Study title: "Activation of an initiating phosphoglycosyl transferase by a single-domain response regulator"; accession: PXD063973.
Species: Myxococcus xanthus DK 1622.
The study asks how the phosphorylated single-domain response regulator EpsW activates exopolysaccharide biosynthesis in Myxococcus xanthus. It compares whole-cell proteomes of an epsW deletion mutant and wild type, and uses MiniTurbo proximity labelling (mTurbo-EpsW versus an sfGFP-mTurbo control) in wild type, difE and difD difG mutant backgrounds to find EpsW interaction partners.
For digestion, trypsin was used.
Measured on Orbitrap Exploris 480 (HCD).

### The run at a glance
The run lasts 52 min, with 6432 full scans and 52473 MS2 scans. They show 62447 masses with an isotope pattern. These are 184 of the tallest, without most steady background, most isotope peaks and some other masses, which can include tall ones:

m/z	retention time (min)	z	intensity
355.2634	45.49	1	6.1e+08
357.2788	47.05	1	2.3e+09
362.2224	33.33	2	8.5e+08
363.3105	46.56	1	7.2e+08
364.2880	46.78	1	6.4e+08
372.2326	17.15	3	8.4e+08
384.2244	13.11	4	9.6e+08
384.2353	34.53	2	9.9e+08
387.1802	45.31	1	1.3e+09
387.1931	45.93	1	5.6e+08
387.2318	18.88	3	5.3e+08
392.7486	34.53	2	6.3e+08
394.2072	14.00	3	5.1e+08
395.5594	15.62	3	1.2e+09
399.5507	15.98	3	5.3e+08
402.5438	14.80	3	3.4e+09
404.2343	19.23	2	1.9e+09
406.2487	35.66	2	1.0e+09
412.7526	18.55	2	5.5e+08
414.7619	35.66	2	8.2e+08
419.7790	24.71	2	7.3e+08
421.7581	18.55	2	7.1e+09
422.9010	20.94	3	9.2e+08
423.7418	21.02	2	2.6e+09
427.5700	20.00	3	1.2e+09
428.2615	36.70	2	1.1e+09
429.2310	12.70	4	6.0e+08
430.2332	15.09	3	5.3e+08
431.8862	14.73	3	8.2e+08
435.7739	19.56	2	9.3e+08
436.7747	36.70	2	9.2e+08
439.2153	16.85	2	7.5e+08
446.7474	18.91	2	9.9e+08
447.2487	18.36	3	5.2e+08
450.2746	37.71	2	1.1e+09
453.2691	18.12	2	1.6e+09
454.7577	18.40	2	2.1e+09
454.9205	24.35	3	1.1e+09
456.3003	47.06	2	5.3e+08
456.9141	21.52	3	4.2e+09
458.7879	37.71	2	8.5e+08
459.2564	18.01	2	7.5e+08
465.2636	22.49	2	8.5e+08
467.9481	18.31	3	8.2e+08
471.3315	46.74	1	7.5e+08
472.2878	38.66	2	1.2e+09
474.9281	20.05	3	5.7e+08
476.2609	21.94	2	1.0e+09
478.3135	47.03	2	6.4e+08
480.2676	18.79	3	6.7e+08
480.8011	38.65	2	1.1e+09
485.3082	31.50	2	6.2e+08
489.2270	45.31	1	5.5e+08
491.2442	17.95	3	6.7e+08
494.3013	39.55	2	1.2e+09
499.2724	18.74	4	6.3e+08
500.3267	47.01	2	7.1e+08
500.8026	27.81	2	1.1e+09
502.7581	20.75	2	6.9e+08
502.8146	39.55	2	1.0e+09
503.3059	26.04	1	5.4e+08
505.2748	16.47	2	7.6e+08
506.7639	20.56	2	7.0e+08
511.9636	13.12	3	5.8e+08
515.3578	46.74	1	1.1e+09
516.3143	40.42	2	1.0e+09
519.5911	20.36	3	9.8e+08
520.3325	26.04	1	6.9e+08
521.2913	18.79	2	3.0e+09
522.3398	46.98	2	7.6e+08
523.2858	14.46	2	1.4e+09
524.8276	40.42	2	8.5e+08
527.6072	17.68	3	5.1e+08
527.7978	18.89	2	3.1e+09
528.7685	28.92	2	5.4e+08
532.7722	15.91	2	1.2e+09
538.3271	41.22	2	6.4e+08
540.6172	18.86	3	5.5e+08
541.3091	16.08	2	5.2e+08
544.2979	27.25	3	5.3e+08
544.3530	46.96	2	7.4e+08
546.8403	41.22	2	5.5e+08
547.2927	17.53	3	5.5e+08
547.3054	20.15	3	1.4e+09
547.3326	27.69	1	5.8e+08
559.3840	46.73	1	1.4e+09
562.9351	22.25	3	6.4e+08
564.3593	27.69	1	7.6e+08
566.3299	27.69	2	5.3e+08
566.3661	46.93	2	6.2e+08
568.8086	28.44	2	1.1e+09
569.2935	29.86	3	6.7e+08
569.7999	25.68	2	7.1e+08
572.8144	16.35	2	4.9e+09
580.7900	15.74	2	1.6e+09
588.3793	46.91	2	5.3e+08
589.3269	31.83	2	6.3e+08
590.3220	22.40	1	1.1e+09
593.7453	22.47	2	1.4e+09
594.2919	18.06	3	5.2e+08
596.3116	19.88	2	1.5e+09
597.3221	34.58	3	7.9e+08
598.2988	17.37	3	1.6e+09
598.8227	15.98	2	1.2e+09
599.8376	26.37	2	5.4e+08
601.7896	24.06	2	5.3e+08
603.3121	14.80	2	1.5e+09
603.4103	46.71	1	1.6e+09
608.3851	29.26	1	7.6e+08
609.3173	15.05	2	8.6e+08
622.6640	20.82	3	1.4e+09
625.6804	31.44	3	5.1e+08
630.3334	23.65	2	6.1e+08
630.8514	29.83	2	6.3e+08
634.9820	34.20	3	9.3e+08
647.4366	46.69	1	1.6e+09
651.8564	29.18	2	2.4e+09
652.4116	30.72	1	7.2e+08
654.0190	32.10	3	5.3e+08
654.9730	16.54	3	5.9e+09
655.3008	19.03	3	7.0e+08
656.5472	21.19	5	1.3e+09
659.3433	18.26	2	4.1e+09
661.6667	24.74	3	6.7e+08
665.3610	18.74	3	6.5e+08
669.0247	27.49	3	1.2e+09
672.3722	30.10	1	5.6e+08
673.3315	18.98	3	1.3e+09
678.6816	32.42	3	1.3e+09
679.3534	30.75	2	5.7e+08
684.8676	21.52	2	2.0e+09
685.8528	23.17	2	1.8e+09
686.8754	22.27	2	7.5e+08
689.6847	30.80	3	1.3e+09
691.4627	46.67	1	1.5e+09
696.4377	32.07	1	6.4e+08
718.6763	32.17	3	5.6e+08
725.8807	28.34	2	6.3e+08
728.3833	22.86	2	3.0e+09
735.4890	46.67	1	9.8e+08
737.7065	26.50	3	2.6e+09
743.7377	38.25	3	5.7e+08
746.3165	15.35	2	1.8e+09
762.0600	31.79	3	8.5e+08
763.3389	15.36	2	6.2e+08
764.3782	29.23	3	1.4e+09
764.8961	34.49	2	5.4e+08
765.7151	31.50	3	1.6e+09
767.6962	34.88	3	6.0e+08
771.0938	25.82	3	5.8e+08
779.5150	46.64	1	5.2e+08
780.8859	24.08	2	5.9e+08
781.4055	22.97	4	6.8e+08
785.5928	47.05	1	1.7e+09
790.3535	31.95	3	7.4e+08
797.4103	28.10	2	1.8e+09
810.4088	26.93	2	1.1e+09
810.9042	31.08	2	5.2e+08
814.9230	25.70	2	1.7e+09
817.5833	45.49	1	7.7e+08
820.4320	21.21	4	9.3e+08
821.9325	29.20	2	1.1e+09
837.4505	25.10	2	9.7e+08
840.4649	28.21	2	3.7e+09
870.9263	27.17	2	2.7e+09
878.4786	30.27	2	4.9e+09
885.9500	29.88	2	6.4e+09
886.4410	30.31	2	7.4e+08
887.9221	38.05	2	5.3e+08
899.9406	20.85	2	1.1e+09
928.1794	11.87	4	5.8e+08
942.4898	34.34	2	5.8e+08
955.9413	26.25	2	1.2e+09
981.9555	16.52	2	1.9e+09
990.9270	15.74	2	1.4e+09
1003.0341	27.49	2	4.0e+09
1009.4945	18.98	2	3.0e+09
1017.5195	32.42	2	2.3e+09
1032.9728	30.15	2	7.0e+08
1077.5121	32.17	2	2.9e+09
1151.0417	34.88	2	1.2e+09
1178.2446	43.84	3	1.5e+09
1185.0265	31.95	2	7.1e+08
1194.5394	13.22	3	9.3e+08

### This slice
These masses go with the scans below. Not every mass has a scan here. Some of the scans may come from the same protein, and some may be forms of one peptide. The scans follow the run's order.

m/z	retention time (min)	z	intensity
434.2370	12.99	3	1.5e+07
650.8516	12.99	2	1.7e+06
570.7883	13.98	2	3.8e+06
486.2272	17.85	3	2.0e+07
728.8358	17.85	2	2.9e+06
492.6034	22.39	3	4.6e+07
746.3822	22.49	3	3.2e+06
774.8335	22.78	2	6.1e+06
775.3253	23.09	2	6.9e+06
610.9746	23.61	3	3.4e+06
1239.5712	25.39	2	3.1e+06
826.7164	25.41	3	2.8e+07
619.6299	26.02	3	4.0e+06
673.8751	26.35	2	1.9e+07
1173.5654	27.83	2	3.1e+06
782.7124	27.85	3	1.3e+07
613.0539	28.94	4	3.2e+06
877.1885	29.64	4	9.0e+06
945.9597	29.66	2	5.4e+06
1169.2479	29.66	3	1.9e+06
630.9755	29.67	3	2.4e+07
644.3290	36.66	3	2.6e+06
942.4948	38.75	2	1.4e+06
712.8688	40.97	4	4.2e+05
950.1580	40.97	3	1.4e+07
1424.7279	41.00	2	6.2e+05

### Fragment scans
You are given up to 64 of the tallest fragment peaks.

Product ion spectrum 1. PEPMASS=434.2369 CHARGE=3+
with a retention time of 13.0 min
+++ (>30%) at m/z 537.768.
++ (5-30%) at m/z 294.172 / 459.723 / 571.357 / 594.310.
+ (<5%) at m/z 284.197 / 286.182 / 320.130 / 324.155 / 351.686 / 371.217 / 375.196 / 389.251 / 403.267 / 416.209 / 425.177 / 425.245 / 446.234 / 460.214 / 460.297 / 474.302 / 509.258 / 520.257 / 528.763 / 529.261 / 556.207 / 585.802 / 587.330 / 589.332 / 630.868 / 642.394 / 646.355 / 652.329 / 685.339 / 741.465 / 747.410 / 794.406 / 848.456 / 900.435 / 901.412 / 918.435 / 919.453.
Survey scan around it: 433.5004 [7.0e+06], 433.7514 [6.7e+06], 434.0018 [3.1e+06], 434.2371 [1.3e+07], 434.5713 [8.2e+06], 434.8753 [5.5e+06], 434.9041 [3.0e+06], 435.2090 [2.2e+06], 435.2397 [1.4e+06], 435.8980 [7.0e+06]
Shortlist:
  IIGVSEDAQGRR (almost certain, 99%)
From: Glycine dehydrogenase (decarboxylating) (gcvP, Q1D7X2)
Identified fragments:
b3	284.197
y5++	294.172
y6++	351.686
y3-NH3	371.217
y7++	416.209
y8++	459.723
y9++	509.258
y10-H2O++	528.763
y10-H2O++ M+1	529.261
y10++	537.768
y11-NH3++	585.802
y11++	594.310
y6-NH3	685.339
y8-H2O	900.435
y8-NH3	901.412
y8	918.435
Likely co-fragmented peptide: AAAEKPPEPVVAPAAGKK (4+), giving y4 403.267, y5 474.302, y6 571.357, y7 642.394, y8 741.465, b8 794.406

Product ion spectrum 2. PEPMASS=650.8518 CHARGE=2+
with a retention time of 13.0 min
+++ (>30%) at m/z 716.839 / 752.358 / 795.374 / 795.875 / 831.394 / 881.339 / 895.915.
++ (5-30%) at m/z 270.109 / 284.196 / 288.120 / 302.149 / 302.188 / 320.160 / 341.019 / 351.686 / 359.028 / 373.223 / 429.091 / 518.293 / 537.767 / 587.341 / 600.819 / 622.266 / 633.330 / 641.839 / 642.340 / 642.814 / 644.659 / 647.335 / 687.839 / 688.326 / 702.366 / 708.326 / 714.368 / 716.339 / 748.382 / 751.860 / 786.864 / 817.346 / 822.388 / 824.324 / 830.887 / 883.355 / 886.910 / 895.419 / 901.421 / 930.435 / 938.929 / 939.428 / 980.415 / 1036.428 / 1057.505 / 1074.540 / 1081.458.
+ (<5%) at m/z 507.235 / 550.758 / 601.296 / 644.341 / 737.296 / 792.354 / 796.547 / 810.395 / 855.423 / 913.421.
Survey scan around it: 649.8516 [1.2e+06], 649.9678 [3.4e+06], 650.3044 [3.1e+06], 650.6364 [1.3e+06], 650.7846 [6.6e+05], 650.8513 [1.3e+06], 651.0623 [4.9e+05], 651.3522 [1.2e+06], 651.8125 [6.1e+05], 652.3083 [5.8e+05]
Same neutral mass as scan 1, in a different charge state and at about the same time. Recurring here: scan 1's b3, y6++ and y10++.
Shortlist:
  IIGVSEDAQGRR (highly likely, 90%)
From: Glycine dehydrogenase (decarboxylating) (gcvP, Q1D7X2)
Identified fragments:
b3	284.196
y6++	351.686
y10++	537.767
y5	587.341
prec-H2O++	641.839
prec-NH3++	642.340
y6	702.366
b7	714.368
y7	831.394
y8-NH3	901.421
y10-NH3	1057.505
y10	1074.540
Likely co-fragmented peptide: ASEASAGPREEDTEELTR (3+), giving b3 288.120, y4 518.293, y5 647.335, y6 748.382

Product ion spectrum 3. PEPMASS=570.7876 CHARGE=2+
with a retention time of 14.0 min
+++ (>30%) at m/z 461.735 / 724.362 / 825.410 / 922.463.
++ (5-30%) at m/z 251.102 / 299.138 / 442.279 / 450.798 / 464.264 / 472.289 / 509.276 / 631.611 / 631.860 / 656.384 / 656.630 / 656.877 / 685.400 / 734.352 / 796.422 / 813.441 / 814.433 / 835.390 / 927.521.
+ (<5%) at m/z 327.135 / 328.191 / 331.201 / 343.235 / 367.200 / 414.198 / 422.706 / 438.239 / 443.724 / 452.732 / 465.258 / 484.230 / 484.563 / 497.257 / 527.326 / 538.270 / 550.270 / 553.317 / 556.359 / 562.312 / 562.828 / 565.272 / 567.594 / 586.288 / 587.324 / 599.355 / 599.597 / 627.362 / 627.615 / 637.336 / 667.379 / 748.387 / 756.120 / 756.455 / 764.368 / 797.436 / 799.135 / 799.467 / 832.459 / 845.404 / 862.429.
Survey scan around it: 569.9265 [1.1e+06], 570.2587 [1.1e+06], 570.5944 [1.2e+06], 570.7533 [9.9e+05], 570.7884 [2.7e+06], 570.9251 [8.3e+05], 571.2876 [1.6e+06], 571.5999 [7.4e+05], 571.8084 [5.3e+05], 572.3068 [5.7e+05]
Shortlist:
  FAPTSQAAGYK (almost certain, 99%)
From: Glycine dehydrogenase (decarboxylating) (gcvP, Q1D7X2)
Identified fragments:
y3	367.200
int(PTSQ)	414.198
y4	438.239
y9-H2O++	452.732
y9++	461.735
y10++	497.257
y5	509.276
y6	637.336
y7	724.362
y8	825.410
y9	922.463

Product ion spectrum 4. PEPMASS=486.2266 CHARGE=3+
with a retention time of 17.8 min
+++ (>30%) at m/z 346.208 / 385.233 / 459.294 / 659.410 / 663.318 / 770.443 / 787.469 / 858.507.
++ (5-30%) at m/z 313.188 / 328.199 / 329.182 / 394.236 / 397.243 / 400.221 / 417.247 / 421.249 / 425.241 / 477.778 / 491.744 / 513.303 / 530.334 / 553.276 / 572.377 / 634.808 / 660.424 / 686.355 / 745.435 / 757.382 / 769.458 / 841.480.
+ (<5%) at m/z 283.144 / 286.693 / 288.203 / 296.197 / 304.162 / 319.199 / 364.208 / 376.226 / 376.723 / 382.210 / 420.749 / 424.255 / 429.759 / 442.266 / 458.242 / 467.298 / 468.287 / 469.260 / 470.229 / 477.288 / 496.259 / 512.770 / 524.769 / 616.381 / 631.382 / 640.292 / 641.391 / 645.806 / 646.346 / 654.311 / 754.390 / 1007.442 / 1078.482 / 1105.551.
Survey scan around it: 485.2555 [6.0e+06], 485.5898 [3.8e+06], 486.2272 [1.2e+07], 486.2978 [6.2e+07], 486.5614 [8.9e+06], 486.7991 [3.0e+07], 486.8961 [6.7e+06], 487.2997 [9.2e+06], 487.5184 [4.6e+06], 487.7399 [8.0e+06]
Shortlist:
  MGYGGPHAGYFATK (highly likely, 90%)
From: Glycine dehydrogenase (decarboxylating) (gcvP, Q1D7X2)
Identified fragments:
y3	319.199
y9++	496.259
y10++	524.769
y11++	553.276
y12++	634.808
y13-H2O++	654.311
y13++	663.318
y6	686.355
y7	757.382
y11	1105.551

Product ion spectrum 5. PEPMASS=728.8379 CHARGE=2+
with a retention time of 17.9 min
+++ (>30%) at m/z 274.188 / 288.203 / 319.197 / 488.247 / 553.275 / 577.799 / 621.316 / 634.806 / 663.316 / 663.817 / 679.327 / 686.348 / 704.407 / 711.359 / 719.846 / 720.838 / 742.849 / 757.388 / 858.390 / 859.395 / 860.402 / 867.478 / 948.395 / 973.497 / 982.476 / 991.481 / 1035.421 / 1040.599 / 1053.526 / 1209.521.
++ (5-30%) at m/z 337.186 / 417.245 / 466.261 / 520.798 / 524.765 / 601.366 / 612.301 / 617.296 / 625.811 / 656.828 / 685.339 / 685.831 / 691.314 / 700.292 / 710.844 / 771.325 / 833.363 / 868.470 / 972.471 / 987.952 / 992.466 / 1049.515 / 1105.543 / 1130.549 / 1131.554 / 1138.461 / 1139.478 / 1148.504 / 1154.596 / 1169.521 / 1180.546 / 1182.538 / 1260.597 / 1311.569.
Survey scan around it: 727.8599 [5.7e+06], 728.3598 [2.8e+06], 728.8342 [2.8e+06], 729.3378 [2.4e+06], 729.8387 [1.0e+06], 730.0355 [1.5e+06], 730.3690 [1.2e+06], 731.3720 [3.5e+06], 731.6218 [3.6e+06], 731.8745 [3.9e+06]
Same neutral mass as scan 4, in a different charge state and at about the same time. The peaks in common include that scan's y3, y6, y7, y10++, y11, y11++, y12++ and y13++.
Shortlist:
  MGYGGPHAGYFATK (almost certain, 99%)
From: Glycine dehydrogenase (decarboxylating) (gcvP, Q1D7X2)
Identified fragments:
y3	319.197
y4	466.261
y10++	524.765
y11++	553.275
y5-NH3	612.301
y12++	634.806
y13++	663.316
y13++ M+1	663.817
y6	686.348
b7	700.292
y7	757.388
b8	771.325
y9-H2O	973.497
y11	1105.543
b12	1209.521

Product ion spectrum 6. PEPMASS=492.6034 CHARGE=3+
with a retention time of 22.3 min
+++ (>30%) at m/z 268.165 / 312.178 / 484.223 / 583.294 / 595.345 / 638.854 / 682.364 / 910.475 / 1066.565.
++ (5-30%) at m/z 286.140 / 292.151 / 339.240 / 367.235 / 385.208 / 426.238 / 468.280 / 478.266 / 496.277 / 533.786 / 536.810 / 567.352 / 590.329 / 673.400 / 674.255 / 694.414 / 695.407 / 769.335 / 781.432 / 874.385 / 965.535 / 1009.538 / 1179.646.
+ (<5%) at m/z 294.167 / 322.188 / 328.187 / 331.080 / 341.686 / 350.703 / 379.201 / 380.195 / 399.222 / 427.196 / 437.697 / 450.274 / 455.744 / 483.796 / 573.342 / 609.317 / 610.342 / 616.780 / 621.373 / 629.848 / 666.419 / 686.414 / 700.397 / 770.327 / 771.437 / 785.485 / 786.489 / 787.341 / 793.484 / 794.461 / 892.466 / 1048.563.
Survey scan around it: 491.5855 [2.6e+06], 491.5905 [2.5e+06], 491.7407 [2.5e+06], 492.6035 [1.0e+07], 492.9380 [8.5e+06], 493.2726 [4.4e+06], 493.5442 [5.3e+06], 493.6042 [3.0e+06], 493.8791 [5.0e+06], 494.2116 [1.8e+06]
Shortlist:
  AQPLGVEVVVGDHR (almost certain, 99%)
From: Glycine dehydrogenase (decarboxylating) (gcvP, Q1D7X2)
Identified fragments:
int(PLG)	268.165
int(GVE)	286.140
y5++	292.151
y2-H2O	294.167
y2	312.178
int(VEV)	328.187
y6++	341.686
int(PLGV)	367.235
int(GVEV)	385.208
int(LGVE)	399.222
y12+++	426.238
y8++	455.744
y4	484.223
int(PLGVE)	496.277
y10++	533.786
y5	583.294
y11++	590.329
int(PLGVEV)	595.345
y12-H2O++	629.848
y12++	638.854
y6	682.364
y7	781.432
y8-H2O	892.466
y8	910.475
y9	1009.538
y10-H2O	1048.563
y10	1066.565
y11	1179.646

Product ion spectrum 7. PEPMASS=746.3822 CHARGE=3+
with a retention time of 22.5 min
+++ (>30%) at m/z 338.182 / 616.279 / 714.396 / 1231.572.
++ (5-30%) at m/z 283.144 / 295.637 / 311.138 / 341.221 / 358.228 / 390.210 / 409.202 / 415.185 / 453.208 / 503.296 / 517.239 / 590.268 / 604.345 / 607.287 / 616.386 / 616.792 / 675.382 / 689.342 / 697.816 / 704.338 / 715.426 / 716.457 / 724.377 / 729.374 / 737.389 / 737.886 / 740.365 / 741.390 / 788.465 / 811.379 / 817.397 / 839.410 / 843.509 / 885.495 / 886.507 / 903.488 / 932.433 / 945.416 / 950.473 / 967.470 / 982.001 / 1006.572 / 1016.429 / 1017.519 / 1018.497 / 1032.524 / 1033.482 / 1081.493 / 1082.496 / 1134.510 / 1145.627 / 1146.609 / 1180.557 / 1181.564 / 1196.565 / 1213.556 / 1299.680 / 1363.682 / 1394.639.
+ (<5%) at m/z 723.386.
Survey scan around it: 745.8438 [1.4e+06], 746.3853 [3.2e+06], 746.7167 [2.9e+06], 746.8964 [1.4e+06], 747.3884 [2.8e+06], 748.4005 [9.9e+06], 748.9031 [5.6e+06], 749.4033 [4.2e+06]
Shortlist:
  KFVGALVQYPTTDGAVHDYR (almost certain, 99%)
From: Glycine dehydrogenase (decarboxylating) (gcvP, Q1D7X2)
Identified fragments:
y4++	295.637
y2	338.182
int(LVQ)	341.221
b7++	358.228
y7++	409.202
int(PTTD)	415.185
y3	453.208
b5	503.296
y9++	517.239
y4	590.268
y11-H2O++	607.287
y11++	616.279
b6	616.386
y5	689.342
y12++	697.816
prec-H2O+++	740.365
y14++	811.379
y7	817.397
b8	843.509
y8	932.433
b18++	950.473
b9	1006.572
y9-NH3	1016.429
y9	1033.482
y10	1134.510
y11-H2O	1213.556
y11	1231.572
y12	1394.639

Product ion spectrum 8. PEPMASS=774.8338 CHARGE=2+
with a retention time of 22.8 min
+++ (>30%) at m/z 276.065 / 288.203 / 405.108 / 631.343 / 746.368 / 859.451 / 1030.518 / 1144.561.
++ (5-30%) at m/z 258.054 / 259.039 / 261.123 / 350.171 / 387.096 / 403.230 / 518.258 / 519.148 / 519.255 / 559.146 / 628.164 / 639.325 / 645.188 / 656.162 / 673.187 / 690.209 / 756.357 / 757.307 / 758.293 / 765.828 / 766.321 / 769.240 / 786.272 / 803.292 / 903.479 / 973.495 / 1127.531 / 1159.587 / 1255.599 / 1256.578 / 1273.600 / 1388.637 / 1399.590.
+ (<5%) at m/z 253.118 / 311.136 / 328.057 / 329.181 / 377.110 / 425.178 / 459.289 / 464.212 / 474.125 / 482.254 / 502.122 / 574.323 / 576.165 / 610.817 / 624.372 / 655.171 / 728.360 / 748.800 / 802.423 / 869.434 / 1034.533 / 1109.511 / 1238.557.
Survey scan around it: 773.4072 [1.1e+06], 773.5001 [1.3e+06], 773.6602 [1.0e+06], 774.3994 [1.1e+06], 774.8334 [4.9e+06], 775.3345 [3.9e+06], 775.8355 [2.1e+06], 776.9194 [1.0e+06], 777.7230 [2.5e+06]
Shortlist:
  C(cam)DENGNIDLDDLR (almost certain, 99%)
From: Glycine dehydrogenase (decarboxylating) (gcvP, Q1D7X2)
Identified fragments:
b2-H2O	258.054
b2	276.065
y2	288.203
a3	377.110
b3-H2O	387.096
y3	403.230
b3	405.108
b4-NH3	502.122
y4	518.258
b4	519.148
b5-NH3	559.146
b5	576.165
y5	631.343
b6-NH3	673.187
b6	690.209
y6-H2O	728.360
y6	746.368
prec-H2O++	765.828
prec-NH3++	766.321
b7-NH3	786.272
b7	803.292
y7	859.451
y8	973.495
y9	1030.518
y10-NH3	1127.531
y10	1144.561
y11-H2O	1255.599
y11-NH3	1256.578
y11	1273.600
y12	1388.637

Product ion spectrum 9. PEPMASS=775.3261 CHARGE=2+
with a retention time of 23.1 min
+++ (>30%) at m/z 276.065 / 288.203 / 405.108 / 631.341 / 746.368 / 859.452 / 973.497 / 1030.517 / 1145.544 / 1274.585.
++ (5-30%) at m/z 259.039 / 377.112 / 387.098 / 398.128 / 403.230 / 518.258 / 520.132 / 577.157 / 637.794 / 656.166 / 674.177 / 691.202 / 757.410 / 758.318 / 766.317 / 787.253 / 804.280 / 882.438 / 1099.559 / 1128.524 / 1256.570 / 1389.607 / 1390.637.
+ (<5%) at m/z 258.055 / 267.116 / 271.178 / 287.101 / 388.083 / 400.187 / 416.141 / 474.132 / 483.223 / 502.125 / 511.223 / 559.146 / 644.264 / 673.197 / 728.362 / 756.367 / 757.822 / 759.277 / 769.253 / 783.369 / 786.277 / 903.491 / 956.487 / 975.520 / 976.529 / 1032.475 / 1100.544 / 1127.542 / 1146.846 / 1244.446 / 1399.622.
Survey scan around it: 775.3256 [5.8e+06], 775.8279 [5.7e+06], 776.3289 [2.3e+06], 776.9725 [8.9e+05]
Relative to scan 8, the neutral mass is about 0.98 Da heavier. Shared peaks include scan 8's y2, y3, y4, y5, y6, y7, y8 and y9. Moved by the same mass: scan 8's b4 to 520.132, b5 to 577.157, b6 to 691.202, b7 to 804.280, y10 to 1145.544.
Shortlist:
  C(cam)DEN(deam)GNIDLDDLR (almost certain, 99%)
From: Glycine dehydrogenase (decarboxylating) (gcvP, Q1D7X2)
Identified fragments:
b2-H2O	258.055
y2-NH3	271.178
b2	276.065
int(N(deam)GN)	287.101
y2	288.203
a3	377.112
b3-H2O	387.098
y3	403.230
b3	405.108
int(EN(deam)GN)	416.141
b4-H2O	502.125
y4	518.258
b4	520.132
b5-H2O	559.146
b5	577.157
y5	631.341
y11++	637.794
b6-NH3	674.177
b6	691.202
y6-H2O	728.362
y6	746.368
prec-H2O++	766.317
b7-H2O	786.277
b7-NH3	787.253
b7	804.280
y7	859.452
y8	973.497
y9	1030.517
y10-H2O	1127.542
y10-NH3	1128.524
y10	1145.544
b11-H2O	1244.446
y11-H2O	1256.570
y11	1274.585
y12	1389.607

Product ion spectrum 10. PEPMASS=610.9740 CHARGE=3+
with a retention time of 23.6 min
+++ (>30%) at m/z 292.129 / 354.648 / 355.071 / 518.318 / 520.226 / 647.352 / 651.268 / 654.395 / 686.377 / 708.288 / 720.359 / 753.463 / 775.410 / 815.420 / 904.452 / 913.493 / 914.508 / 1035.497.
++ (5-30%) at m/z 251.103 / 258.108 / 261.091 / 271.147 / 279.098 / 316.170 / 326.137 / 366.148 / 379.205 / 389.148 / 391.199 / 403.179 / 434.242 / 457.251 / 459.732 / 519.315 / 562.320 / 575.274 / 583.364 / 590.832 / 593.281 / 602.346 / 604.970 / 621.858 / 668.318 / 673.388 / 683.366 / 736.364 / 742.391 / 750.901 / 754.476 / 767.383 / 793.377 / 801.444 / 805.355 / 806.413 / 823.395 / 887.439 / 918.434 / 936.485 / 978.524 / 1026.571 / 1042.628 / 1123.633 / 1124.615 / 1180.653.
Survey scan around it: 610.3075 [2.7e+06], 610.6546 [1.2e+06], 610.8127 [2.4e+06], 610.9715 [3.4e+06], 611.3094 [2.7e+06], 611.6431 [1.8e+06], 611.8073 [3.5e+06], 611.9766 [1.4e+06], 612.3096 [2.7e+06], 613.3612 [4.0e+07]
Shortlist:
  HGGGGPGMGPIC(cam)VASHLVK (almost certain, 99%)
From: Glycine dehydrogenase (decarboxylating) (gcvP, Q1D7X2)
Identified fragments:
b8++	326.137
b9++	354.648
b5	366.148
b10++	403.179
y8++	457.251
b7	520.226
y10++	562.320
y5	583.364
y11++	590.832
prec-H2O+++	604.970
y12-H2O++	647.352
b8	651.268
y6	654.395
b9	708.288
y7	753.463
b17++	793.377
b10	805.355
y8	913.493
b11	918.434
y9	1026.571
y10	1123.633
y11	1180.653

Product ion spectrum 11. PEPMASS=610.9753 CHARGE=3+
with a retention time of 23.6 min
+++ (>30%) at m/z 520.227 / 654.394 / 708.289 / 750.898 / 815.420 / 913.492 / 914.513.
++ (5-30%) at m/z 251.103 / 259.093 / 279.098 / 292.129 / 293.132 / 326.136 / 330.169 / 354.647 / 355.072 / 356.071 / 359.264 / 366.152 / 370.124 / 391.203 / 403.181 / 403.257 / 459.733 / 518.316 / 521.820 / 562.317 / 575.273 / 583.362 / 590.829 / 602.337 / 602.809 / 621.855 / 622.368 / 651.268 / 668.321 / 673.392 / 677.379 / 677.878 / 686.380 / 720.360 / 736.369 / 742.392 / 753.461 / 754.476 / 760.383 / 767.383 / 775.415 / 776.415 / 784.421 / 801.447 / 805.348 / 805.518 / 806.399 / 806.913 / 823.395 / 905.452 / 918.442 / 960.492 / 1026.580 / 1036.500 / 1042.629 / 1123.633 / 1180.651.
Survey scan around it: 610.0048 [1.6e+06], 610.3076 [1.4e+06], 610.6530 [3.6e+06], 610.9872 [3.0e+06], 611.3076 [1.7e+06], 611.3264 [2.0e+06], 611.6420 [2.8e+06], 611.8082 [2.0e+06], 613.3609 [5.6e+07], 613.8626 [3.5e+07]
The same precursor as scan 10 and at about the same time. Recurring here: scan 10's y6, y7, y8, y9, y10, y10++, y11 and y11++.
Shortlist:
  HGGGGPGMGPIC(cam)VASHLVK (almost certain, 99%)
From: Glycine dehydrogenase (decarboxylating) (gcvP, Q1D7X2)
Identified fragments:
b8++	326.136
b9++	354.647
y3	359.264
b5	366.152
b7	520.227
y10++	562.317
y5	583.362
y11++	590.829
b8	651.268
y6	654.394
b9	708.289
y7	753.461
b10	805.348
y8	913.492
y9	1026.580
y10	1123.633
y11	1180.651

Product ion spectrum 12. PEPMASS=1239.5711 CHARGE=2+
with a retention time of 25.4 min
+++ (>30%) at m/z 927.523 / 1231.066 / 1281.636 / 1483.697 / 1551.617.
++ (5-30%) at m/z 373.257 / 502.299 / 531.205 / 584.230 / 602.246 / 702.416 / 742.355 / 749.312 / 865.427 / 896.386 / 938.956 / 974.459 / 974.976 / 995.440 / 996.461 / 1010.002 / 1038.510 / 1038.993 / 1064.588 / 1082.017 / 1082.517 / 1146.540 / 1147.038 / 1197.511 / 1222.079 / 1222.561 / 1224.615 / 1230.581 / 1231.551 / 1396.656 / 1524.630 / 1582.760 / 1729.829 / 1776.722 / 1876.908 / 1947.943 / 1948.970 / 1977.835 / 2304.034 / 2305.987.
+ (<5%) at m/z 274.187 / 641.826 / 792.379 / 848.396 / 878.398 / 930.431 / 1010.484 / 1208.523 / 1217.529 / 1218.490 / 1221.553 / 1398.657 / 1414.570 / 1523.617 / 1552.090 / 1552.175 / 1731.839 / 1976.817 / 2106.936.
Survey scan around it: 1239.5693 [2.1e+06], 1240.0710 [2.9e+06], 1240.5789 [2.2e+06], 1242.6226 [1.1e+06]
Shortlist:
  GEESGAAFFVSDGC(cam)HPQTVEVVR (almost certain, 99%)
From: Glycine dehydrogenase (decarboxylating) (gcvP, Q1D7X2)
Identified fragments:
y2	274.187
y3	373.257
y4	502.299
b6	531.205
b7-H2O	584.230
b7	602.246
y6	702.416
y13++	742.355
b8	749.312
y15++	865.427
b9	896.386
y8	927.523
y16-NH3++	930.431
y16++	938.956
y17++	974.459
b10	995.440
y18++	1010.002
y19++	1038.510
y9	1064.588
y20++	1082.017
y21++	1146.540
y21++ M+1	1147.038
b12	1197.511
y10	1224.615
prec-H2O++	1230.581
prec-NH3++	1231.066
y11	1281.636
y12	1396.656
b14	1414.570
y13	1483.697
a15	1523.617
a15 M+1	1524.630
b15	1551.617
y14	1582.760
y15	1729.829
b17	1776.722
y16	1876.908
y17	1947.943
b19	1976.817
b19 M+1	1977.835
b22	2304.034

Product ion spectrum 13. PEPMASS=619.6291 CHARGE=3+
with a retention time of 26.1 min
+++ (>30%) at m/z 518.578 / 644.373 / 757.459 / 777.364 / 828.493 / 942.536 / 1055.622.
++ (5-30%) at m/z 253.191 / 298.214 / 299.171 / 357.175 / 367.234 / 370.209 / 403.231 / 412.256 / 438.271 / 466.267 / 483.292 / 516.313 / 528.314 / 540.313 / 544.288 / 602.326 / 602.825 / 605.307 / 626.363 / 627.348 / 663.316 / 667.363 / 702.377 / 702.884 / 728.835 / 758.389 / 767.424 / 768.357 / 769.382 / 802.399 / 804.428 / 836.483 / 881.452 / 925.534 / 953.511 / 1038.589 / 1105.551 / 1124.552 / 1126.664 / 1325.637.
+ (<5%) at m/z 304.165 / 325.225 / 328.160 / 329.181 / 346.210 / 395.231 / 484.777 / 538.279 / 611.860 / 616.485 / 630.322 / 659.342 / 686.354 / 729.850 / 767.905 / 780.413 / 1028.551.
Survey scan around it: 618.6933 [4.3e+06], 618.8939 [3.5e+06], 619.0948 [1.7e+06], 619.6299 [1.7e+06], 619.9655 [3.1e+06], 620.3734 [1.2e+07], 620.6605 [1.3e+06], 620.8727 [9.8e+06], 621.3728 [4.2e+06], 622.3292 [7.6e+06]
Against scan 5, this peptide measures about 400.20 Da heavier. Recurring here: that scan's y4, y6, y11 and y13++.
Shortlist:
  FGVPMGYGGPHAGYFATK (highly likely, 90%)
From: Glycine dehydrogenase (decarboxylating) (gcvP, Q1D7X2)
Identified fragments:
b3	304.165
y4	466.267
y15+++	518.578
y13++	663.316
y6	686.354
y14++	728.835
y15-H2O++	768.357
y15++	777.364
y11	1105.551
y13	1325.637
Likely co-fragmented peptide: LAINAIQLGQAK (2+), giving b3 298.214, y3 346.210, y4 403.231, b4 412.256, b5 483.292, y5 516.313, y6 644.373, y7 757.459, y8 828.493, y9 942.536, y10 1055.622, y11 1126.664

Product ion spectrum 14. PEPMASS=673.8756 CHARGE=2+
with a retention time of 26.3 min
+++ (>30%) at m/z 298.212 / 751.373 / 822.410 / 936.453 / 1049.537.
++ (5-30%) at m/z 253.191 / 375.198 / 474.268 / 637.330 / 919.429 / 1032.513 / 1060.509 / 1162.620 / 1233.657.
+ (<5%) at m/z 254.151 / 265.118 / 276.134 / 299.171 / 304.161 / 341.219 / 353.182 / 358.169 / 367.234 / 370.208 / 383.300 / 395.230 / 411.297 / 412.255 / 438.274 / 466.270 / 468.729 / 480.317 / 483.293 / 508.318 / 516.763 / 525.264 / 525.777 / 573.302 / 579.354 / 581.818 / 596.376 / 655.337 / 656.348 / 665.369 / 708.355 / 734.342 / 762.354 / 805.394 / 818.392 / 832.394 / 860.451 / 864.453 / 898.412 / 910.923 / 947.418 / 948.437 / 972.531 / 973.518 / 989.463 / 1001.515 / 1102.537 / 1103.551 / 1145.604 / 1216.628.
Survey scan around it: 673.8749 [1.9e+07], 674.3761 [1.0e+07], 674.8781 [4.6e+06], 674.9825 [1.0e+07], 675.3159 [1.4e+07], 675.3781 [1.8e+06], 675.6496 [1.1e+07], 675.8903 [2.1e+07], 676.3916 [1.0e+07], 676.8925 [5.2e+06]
Shortlist:
  LAILNANYVAER (almost certain, 99%)
From: Glycine dehydrogenase (decarboxylating) (gcvP, Q1D7X2)
Identified fragments:
b3	298.212
int(LNA)	299.171
y2	304.161
int(ILN)	341.219
y3-NH3	358.169
y3	375.198
a4	383.300
b4	411.297
int(AILN)	412.255
y8++	468.729
y4	474.268
b5-NH3	508.318
y9-NH3++	516.763
y10-NH3++	573.302
b6-NH3	579.354
y10++	581.818
b6	596.376
y5	637.330
y6-NH3	734.342
y6	751.373
y7	822.410
y8-NH3	919.429
y8	936.453
y9-NH3	1032.513
y9	1049.537
y10-NH3	1145.604
y10	1162.620
y11-NH3	1216.628
y11	1233.657

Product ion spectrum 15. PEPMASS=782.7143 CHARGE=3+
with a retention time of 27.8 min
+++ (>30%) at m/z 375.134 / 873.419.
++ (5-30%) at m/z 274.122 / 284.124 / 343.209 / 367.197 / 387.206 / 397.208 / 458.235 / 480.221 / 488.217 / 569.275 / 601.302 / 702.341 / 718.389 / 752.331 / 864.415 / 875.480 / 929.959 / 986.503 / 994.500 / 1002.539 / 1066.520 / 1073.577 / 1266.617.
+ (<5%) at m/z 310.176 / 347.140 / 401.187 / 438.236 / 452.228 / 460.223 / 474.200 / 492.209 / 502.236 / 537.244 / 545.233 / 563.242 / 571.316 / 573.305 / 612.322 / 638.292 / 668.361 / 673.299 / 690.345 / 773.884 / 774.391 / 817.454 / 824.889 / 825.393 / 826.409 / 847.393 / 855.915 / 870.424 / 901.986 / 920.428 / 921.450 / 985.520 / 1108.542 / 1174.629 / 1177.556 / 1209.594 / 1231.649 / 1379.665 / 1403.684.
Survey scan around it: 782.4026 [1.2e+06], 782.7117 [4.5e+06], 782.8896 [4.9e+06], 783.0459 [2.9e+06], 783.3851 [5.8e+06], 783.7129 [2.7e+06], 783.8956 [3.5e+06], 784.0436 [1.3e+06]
Shortlist:
  DVC(cam)LIPSSAHGTNPASAVMAGYK (almost certain, 99%)
From: Glycine dehydrogenase (decarboxylating) (gcvP, Q1D7X2)
Identified fragments:
int(C(cam)L)	274.122
y2	310.176
a3	347.140
y3	367.197
b3	375.134
int(C(cam)LI)	387.206
y4	438.236
a4	460.223
int(PSSAH)	480.221
b4	488.217
int(PSSAHG)	537.244
y5	569.275
a5	573.305
b5	601.302
y14++	702.341
y17++	824.889
y17++ M+1	825.393
y8	826.409
y18-H2O++	864.415
y18++	873.419
y19-NH3++	921.450
y19++	929.959
y20++	986.503
y10	994.500
y21++	1066.520
y11	1108.542
y12	1209.594
y13	1266.617
y14	1403.684
Likely co-fragmented peptide: ADFGTAQGVFIDPAR (2+), giving y3 343.209, y4 458.235, b5 492.209, b6 563.242, y5 571.316, y6 718.389, y7 817.454, b9 847.393, y9 1002.539, y10 1073.577, y11 1174.629, y12 1231.649

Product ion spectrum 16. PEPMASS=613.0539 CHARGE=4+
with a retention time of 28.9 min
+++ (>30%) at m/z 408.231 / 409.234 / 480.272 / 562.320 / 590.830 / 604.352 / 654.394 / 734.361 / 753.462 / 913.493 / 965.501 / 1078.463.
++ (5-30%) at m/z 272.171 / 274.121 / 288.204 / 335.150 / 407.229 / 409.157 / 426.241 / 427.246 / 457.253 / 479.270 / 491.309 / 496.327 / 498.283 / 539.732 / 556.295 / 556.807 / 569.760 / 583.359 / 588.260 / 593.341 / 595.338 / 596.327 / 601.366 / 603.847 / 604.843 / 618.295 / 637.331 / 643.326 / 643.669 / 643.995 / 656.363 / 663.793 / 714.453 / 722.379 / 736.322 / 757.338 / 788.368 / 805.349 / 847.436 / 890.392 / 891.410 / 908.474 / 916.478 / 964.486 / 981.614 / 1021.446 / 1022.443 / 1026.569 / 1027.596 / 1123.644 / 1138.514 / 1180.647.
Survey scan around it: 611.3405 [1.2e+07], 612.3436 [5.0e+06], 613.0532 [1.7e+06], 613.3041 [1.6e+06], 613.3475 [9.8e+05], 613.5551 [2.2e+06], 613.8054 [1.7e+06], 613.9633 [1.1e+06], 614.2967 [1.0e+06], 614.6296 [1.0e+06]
Relative to scan 11, this peptide measures about 618.28 Da heavier. Shared peaks include scan 11's y6, y7, y8, y9, y10, y10++, y11 and y11++. Moved by the same mass, divided by the ion's charge: that scan's b7 to 1138.514 (b12 here), b9++ to 663.793 (b14++ here).
Shortlist:
  TFC(cam)IPHGGGGPGMGPIC(cam)VASHLVK (almost certain, 99%)
From: Glycine dehydrogenase (decarboxylating) (gcvP, Q1D7X2)
Identified fragments:
b3	409.157
y8++	457.253
y4	496.327
y10++	562.320
b12++	569.760
y5	583.359
y11++	590.830
y20+++	643.326
y6	654.394
b14++	663.793
y22+++	734.361
y7	753.462
y18++	847.436
y8	913.493
y20++	964.486
y9	1026.569
y10	1123.644
b12	1138.514
y11	1180.647

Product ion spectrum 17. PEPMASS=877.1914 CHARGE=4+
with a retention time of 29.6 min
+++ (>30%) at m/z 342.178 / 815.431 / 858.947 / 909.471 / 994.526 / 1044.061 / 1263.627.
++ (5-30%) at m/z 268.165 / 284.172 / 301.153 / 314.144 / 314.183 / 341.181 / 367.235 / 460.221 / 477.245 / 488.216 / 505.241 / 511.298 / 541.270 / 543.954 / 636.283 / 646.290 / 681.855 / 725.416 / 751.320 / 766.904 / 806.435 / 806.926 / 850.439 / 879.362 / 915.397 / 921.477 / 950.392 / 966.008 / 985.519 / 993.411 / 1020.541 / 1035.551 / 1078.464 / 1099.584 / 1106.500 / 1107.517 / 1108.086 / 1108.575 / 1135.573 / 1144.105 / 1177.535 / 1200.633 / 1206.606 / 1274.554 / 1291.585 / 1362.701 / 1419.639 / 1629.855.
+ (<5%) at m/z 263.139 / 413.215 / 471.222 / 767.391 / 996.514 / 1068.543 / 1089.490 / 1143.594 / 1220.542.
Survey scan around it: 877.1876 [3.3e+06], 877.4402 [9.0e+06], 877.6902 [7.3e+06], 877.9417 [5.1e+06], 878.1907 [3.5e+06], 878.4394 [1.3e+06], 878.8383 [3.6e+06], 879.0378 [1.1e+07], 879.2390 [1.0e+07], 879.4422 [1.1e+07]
Shortlist:
  GGQVYMDGANLNAQVGLTSPGLVGADVC(cam)HINLHK (almost certain, 99%)
From: Glycine dehydrogenase (decarboxylating) (gcvP, Q1D7X2)
Identified fragments:
int(VY)	263.139
int(PGL)	268.165
y2	284.172
int(NAQ)	314.144
a4	314.183
b4	342.178
int(PGLV)	367.235
int(ANLN)	413.215
a5	477.245
b5-NH3	488.216
b5	505.241
y4	511.298
y15+++	543.954
b6	636.283
y12++	681.855
b7	751.320
y14++	766.904
y15-H2O++	806.435
y15-NH3++	806.926
y15++	815.431
y16-NH3++	850.439
y16++	858.947
b9	879.362
y17++	909.471
y7	921.477
y18++	966.008
y19-H2O++	985.519
b10	993.411
y19++	994.526
y8	1020.541
y20-NH3++	1035.551
y20++	1044.061
y21-NH3++	1099.584
b11	1106.500
y21++	1108.086
y9	1135.573
y22++	1143.594
y22++ M+1	1144.105
y23++	1200.633
y10	1206.606
b12	1220.542
y11	1263.627
b13-NH3	1274.554
b13	1291.585
y12	1362.701
b14	1419.639
y15	1629.855

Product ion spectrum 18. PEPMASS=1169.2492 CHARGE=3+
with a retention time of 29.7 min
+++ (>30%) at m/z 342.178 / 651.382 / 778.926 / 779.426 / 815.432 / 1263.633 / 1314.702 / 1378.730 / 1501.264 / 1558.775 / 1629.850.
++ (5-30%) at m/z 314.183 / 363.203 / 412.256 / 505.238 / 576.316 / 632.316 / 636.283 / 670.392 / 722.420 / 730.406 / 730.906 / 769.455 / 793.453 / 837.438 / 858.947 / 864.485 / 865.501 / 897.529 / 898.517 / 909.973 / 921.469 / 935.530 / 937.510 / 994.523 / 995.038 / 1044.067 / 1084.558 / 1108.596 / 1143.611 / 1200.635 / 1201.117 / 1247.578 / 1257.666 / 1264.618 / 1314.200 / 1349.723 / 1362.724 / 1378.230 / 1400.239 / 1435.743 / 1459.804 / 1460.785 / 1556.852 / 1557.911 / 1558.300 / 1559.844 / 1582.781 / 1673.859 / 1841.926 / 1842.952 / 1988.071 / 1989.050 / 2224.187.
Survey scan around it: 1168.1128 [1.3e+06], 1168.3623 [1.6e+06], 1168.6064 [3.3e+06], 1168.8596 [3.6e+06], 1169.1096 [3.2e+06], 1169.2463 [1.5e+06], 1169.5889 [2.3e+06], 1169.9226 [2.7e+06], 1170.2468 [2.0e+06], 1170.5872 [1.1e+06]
Same neutral mass as scan 17, in a different charge state and at about the same time. The peaks in common include scan 17's y11, y15, y15++, y16++, y19++, y20++, y22++ and y23++.
Shortlist:
  GGQVYMDGANLNAQVGLTSPGLVGADVC(cam)HINLHK (highly likely, 90%)
From: Glycine dehydrogenase (decarboxylating) (gcvP, Q1D7X2)
Identified fragments:
a4	314.183
b4	342.178
b5	505.238
y11++	632.316
b6	636.283
y15++	815.432
y16++	858.947
y7	921.469
y19++	994.523
y20++	1044.067
y22++	1143.611
y23++	1200.635
y11	1263.633
y25++	1314.200
y25++ M+1	1314.702
y26++	1349.723
y27++	1378.230
y27++ M+1	1378.730
y28++	1435.743
y29++	1501.264
y30++	1582.781
y15	1629.850
y19	1988.071

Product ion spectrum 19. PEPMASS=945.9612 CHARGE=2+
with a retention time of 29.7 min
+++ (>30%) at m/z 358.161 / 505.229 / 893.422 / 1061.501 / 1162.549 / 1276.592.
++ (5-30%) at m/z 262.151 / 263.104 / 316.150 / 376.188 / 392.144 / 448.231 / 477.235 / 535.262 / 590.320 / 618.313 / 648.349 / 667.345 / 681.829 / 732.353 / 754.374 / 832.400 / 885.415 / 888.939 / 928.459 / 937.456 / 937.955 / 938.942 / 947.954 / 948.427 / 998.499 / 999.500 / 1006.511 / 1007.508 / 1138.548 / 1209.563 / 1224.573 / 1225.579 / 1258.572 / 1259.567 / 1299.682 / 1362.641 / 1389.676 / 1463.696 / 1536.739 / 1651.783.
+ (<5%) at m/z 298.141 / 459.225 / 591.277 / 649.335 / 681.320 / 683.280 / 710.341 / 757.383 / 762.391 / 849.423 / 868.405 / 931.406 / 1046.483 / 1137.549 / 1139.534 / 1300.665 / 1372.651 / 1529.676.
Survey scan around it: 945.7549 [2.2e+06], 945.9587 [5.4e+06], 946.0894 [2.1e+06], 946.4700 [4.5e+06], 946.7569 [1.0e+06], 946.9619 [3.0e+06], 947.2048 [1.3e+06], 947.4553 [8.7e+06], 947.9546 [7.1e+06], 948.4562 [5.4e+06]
Shortlist:
  DLSLTHSMIPLGSC(cam)TMK (highly likely, 90%)
From: Glycine dehydrogenase (decarboxylating) (gcvP, Q1D7X2)
Identified fragments:
b3-H2O	298.141
b3	316.150
b6-H2O	649.335
b6	667.345
y12++	681.320
y6	683.280
b7	754.374
b8	885.415
y8	893.422
prec-NH3++	937.456
prec-NH3++ M+1	937.955
b9	998.499
y9	1006.511
y9 M+1	1007.508
y10	1137.549
y11	1224.573

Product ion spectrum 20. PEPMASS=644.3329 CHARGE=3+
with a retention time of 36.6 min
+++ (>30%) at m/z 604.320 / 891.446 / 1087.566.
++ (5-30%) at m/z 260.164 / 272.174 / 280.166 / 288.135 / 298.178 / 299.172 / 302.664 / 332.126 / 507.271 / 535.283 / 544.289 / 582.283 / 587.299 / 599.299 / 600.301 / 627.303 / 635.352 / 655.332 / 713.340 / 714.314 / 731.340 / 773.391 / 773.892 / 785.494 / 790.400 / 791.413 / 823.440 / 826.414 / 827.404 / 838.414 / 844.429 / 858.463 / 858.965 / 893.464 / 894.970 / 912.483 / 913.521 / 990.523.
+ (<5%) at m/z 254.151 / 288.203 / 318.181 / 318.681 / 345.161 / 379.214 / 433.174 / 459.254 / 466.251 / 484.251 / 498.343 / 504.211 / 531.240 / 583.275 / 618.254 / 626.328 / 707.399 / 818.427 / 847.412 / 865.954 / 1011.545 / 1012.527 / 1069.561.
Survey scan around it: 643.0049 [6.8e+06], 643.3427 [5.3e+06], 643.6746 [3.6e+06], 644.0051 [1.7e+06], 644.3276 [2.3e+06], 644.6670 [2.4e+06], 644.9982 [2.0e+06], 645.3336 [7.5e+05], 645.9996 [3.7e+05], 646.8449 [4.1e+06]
Shortlist:
  LNATAEMIPVTWPQFGR (almost certain, 99%)
From: Glycine dehydrogenase (decarboxylating) (gcvP, Q1D7X2)
Identified fragments:
int(PVT-H2O)	280.166
int(TW)	288.135
int(PVT)	298.178
b3	299.172
y5++	302.664
int(AEM)	332.126
y3	379.214
int(TAEM)	433.174
y4	507.271
y9-H2O++	535.283
y9++	544.289
b6-H2O	582.283
b6-NH3	583.275
y5-NH3	587.299
b6	600.301
y5	604.320
b7-H2O	713.340
b7-NH3	714.314
b7	731.340
y6	790.400
b8-H2O	826.414
b8-NH3	827.404
b8	844.429
y7	891.446
y8	990.523
y9-H2O	1069.561
y9	1087.566

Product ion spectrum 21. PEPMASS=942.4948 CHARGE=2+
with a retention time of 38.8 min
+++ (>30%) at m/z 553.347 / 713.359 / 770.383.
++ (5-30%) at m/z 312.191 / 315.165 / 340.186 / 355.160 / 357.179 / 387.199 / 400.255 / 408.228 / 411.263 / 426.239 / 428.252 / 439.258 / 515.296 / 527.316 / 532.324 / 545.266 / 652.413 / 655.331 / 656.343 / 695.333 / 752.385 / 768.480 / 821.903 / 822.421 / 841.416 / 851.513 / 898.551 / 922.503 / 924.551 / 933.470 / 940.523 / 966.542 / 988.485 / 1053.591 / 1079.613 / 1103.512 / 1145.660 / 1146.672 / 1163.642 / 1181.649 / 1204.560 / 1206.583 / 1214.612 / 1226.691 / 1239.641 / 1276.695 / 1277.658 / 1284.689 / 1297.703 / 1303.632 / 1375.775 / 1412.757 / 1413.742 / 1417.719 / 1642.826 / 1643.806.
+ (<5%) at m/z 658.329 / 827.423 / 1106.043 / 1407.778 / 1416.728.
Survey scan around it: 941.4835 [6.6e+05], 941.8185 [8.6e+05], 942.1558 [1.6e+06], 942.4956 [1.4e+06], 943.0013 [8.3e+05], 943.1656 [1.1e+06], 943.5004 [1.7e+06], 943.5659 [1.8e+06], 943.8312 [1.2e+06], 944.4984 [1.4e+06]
Shortlist:
  GVDSLDAFIDQAVPPAIR (highly likely, 90%)
From: Glycine dehydrogenase (decarboxylating) (gcvP, Q1D7X2)
Identified fragments:
int(IDQ)	357.179
y5	553.347
y6	652.413
y8	851.513
y9	966.542
y10	1079.613
y11	1226.691
y13	1412.757

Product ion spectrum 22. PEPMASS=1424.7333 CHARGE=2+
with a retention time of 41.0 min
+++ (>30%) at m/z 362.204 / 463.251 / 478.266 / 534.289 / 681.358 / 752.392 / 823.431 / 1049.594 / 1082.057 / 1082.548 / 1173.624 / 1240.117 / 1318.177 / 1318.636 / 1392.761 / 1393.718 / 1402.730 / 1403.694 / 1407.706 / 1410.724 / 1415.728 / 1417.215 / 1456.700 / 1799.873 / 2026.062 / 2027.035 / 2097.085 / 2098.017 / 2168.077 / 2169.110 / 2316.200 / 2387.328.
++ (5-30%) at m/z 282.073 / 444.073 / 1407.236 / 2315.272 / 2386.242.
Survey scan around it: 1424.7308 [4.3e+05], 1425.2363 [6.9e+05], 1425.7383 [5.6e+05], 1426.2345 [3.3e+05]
Shortlist:
  TLGVSLDETTRPADVEDILAAFATGTGK (highly likely, 90%)
From: Glycine dehydrogenase (decarboxylating) (gcvP, Q1D7X2)
Identified fragments:
y4	362.204
y5	463.251
y6	534.289
y7	681.358
y8	752.392
y9	823.431
y11	1049.594
y21++	1082.057
b11	1173.624
y14	1392.761
prec-H2O++	1415.728
b14	1456.700
b17	1799.873
b19	2026.062
b20	2097.085
b21	2168.077
b23	2386.242

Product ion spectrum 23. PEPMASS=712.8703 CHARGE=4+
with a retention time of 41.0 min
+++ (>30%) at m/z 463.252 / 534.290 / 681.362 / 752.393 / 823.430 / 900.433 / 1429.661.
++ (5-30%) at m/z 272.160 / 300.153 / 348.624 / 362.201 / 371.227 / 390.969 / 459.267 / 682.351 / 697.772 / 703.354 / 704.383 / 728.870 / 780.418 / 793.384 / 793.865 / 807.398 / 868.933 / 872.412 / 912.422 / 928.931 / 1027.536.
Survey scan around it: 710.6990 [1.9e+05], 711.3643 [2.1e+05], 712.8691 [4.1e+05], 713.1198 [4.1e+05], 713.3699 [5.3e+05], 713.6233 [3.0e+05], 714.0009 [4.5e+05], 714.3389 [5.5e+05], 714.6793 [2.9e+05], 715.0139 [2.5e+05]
The same neutral mass as scan 22, in a different charge state and at about the same time. Shared peaks include that scan's y4, y5, y6, y7, y8 and y9.
Shortlist:
  TLGVSLDETTRPADVEDILAAFATGTGK (highly likely, 90%)
From: Glycine dehydrogenase (decarboxylating) (gcvP, Q1D7X2)
Identified fragments:
b3	272.160
y4	362.201
b4	371.227
y5	463.252
y6	534.290
y7	681.362
b14++	728.870
y8	752.393
y9	823.430
b17++	900.433

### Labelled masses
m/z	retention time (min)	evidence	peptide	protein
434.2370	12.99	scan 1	IIGVSEDAQGRR	gcvP
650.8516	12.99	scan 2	IIGVSEDAQGRR	gcvP
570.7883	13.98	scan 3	FAPTSQAAGYK	gcvP
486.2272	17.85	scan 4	MGYGGPHAGYFATK	gcvP
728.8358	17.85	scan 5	MGYGGPHAGYFATK	gcvP
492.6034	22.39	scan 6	AQPLGVEVVVGDHR	gcvP
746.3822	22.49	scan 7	KFVGALVQYPTTDGAVHDYR	gcvP
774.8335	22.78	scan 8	C(cam)DENGNIDLDDLR	gcvP
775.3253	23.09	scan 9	C(cam)DEN(deam)GNIDLDDLR	gcvP
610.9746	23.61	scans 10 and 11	HGGGGPGMGPIC(cam)VASHLVK	gcvP
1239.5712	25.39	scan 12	GEESGAAFFVSDGC(cam)HPQTVEVVR	gcvP
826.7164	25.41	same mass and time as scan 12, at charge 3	GEESGAAFFVSDGC(cam)HPQTVEVVR	gcvP
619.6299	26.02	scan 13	FGVPMGYGGPHAGYFATK	gcvP
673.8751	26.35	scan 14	LAILNANYVAER	gcvP
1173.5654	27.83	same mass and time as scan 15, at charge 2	DVC(cam)LIPSSAHGTNPASAVMAGYK	gcvP
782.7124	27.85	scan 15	DVC(cam)LIPSSAHGTNPASAVMAGYK	gcvP
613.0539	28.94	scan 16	TFC(cam)IPHGGGGPGMGPIC(cam)VASHLVK	gcvP
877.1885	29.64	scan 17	GGQVYMDGANLNAQVGLTSPGLVGADVC(cam)HINLHK	gcvP
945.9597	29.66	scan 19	DLSLTHSMIPLGSC(cam)TMK	gcvP
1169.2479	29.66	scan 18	GGQVYMDGANLNAQVGLTSPGLVGADVC(cam)HINLHK	gcvP
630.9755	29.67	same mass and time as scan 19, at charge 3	DLSLTHSMIPLGSC(cam)TMK	gcvP
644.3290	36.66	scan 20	LNATAEMIPVTWPQFGR	gcvP
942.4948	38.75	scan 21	GVDSLDAFIDQAVPPAIR	gcvP
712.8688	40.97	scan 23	TLGVSLDETTRPADVEDILAAFATGTGK	gcvP
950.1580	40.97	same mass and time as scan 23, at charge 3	TLGVSLDETTRPADVEDILAAFATGTGK	gcvP
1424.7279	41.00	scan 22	TLGVSLDETTRPADVEDILAAFATGTGK	gcvP

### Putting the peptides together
- Scans 1, 2, 3, 4, 5, 6, 7, 8, 9, 10, 11, 12, 13, 14, 15, 16, 17, 18, 19, 20, 21, 22 and 23: 17 peptides of Glycine dehydrogenase (decarboxylating) (gcvP, Q1D7X2). These scans cover residues 31-48, 165-187, 190-203, 211-230, 273-290, 301-312, 421-448, 502-535, 539-549, 599-621, 627-639, 678-735 and 786-797 of its 971 residues.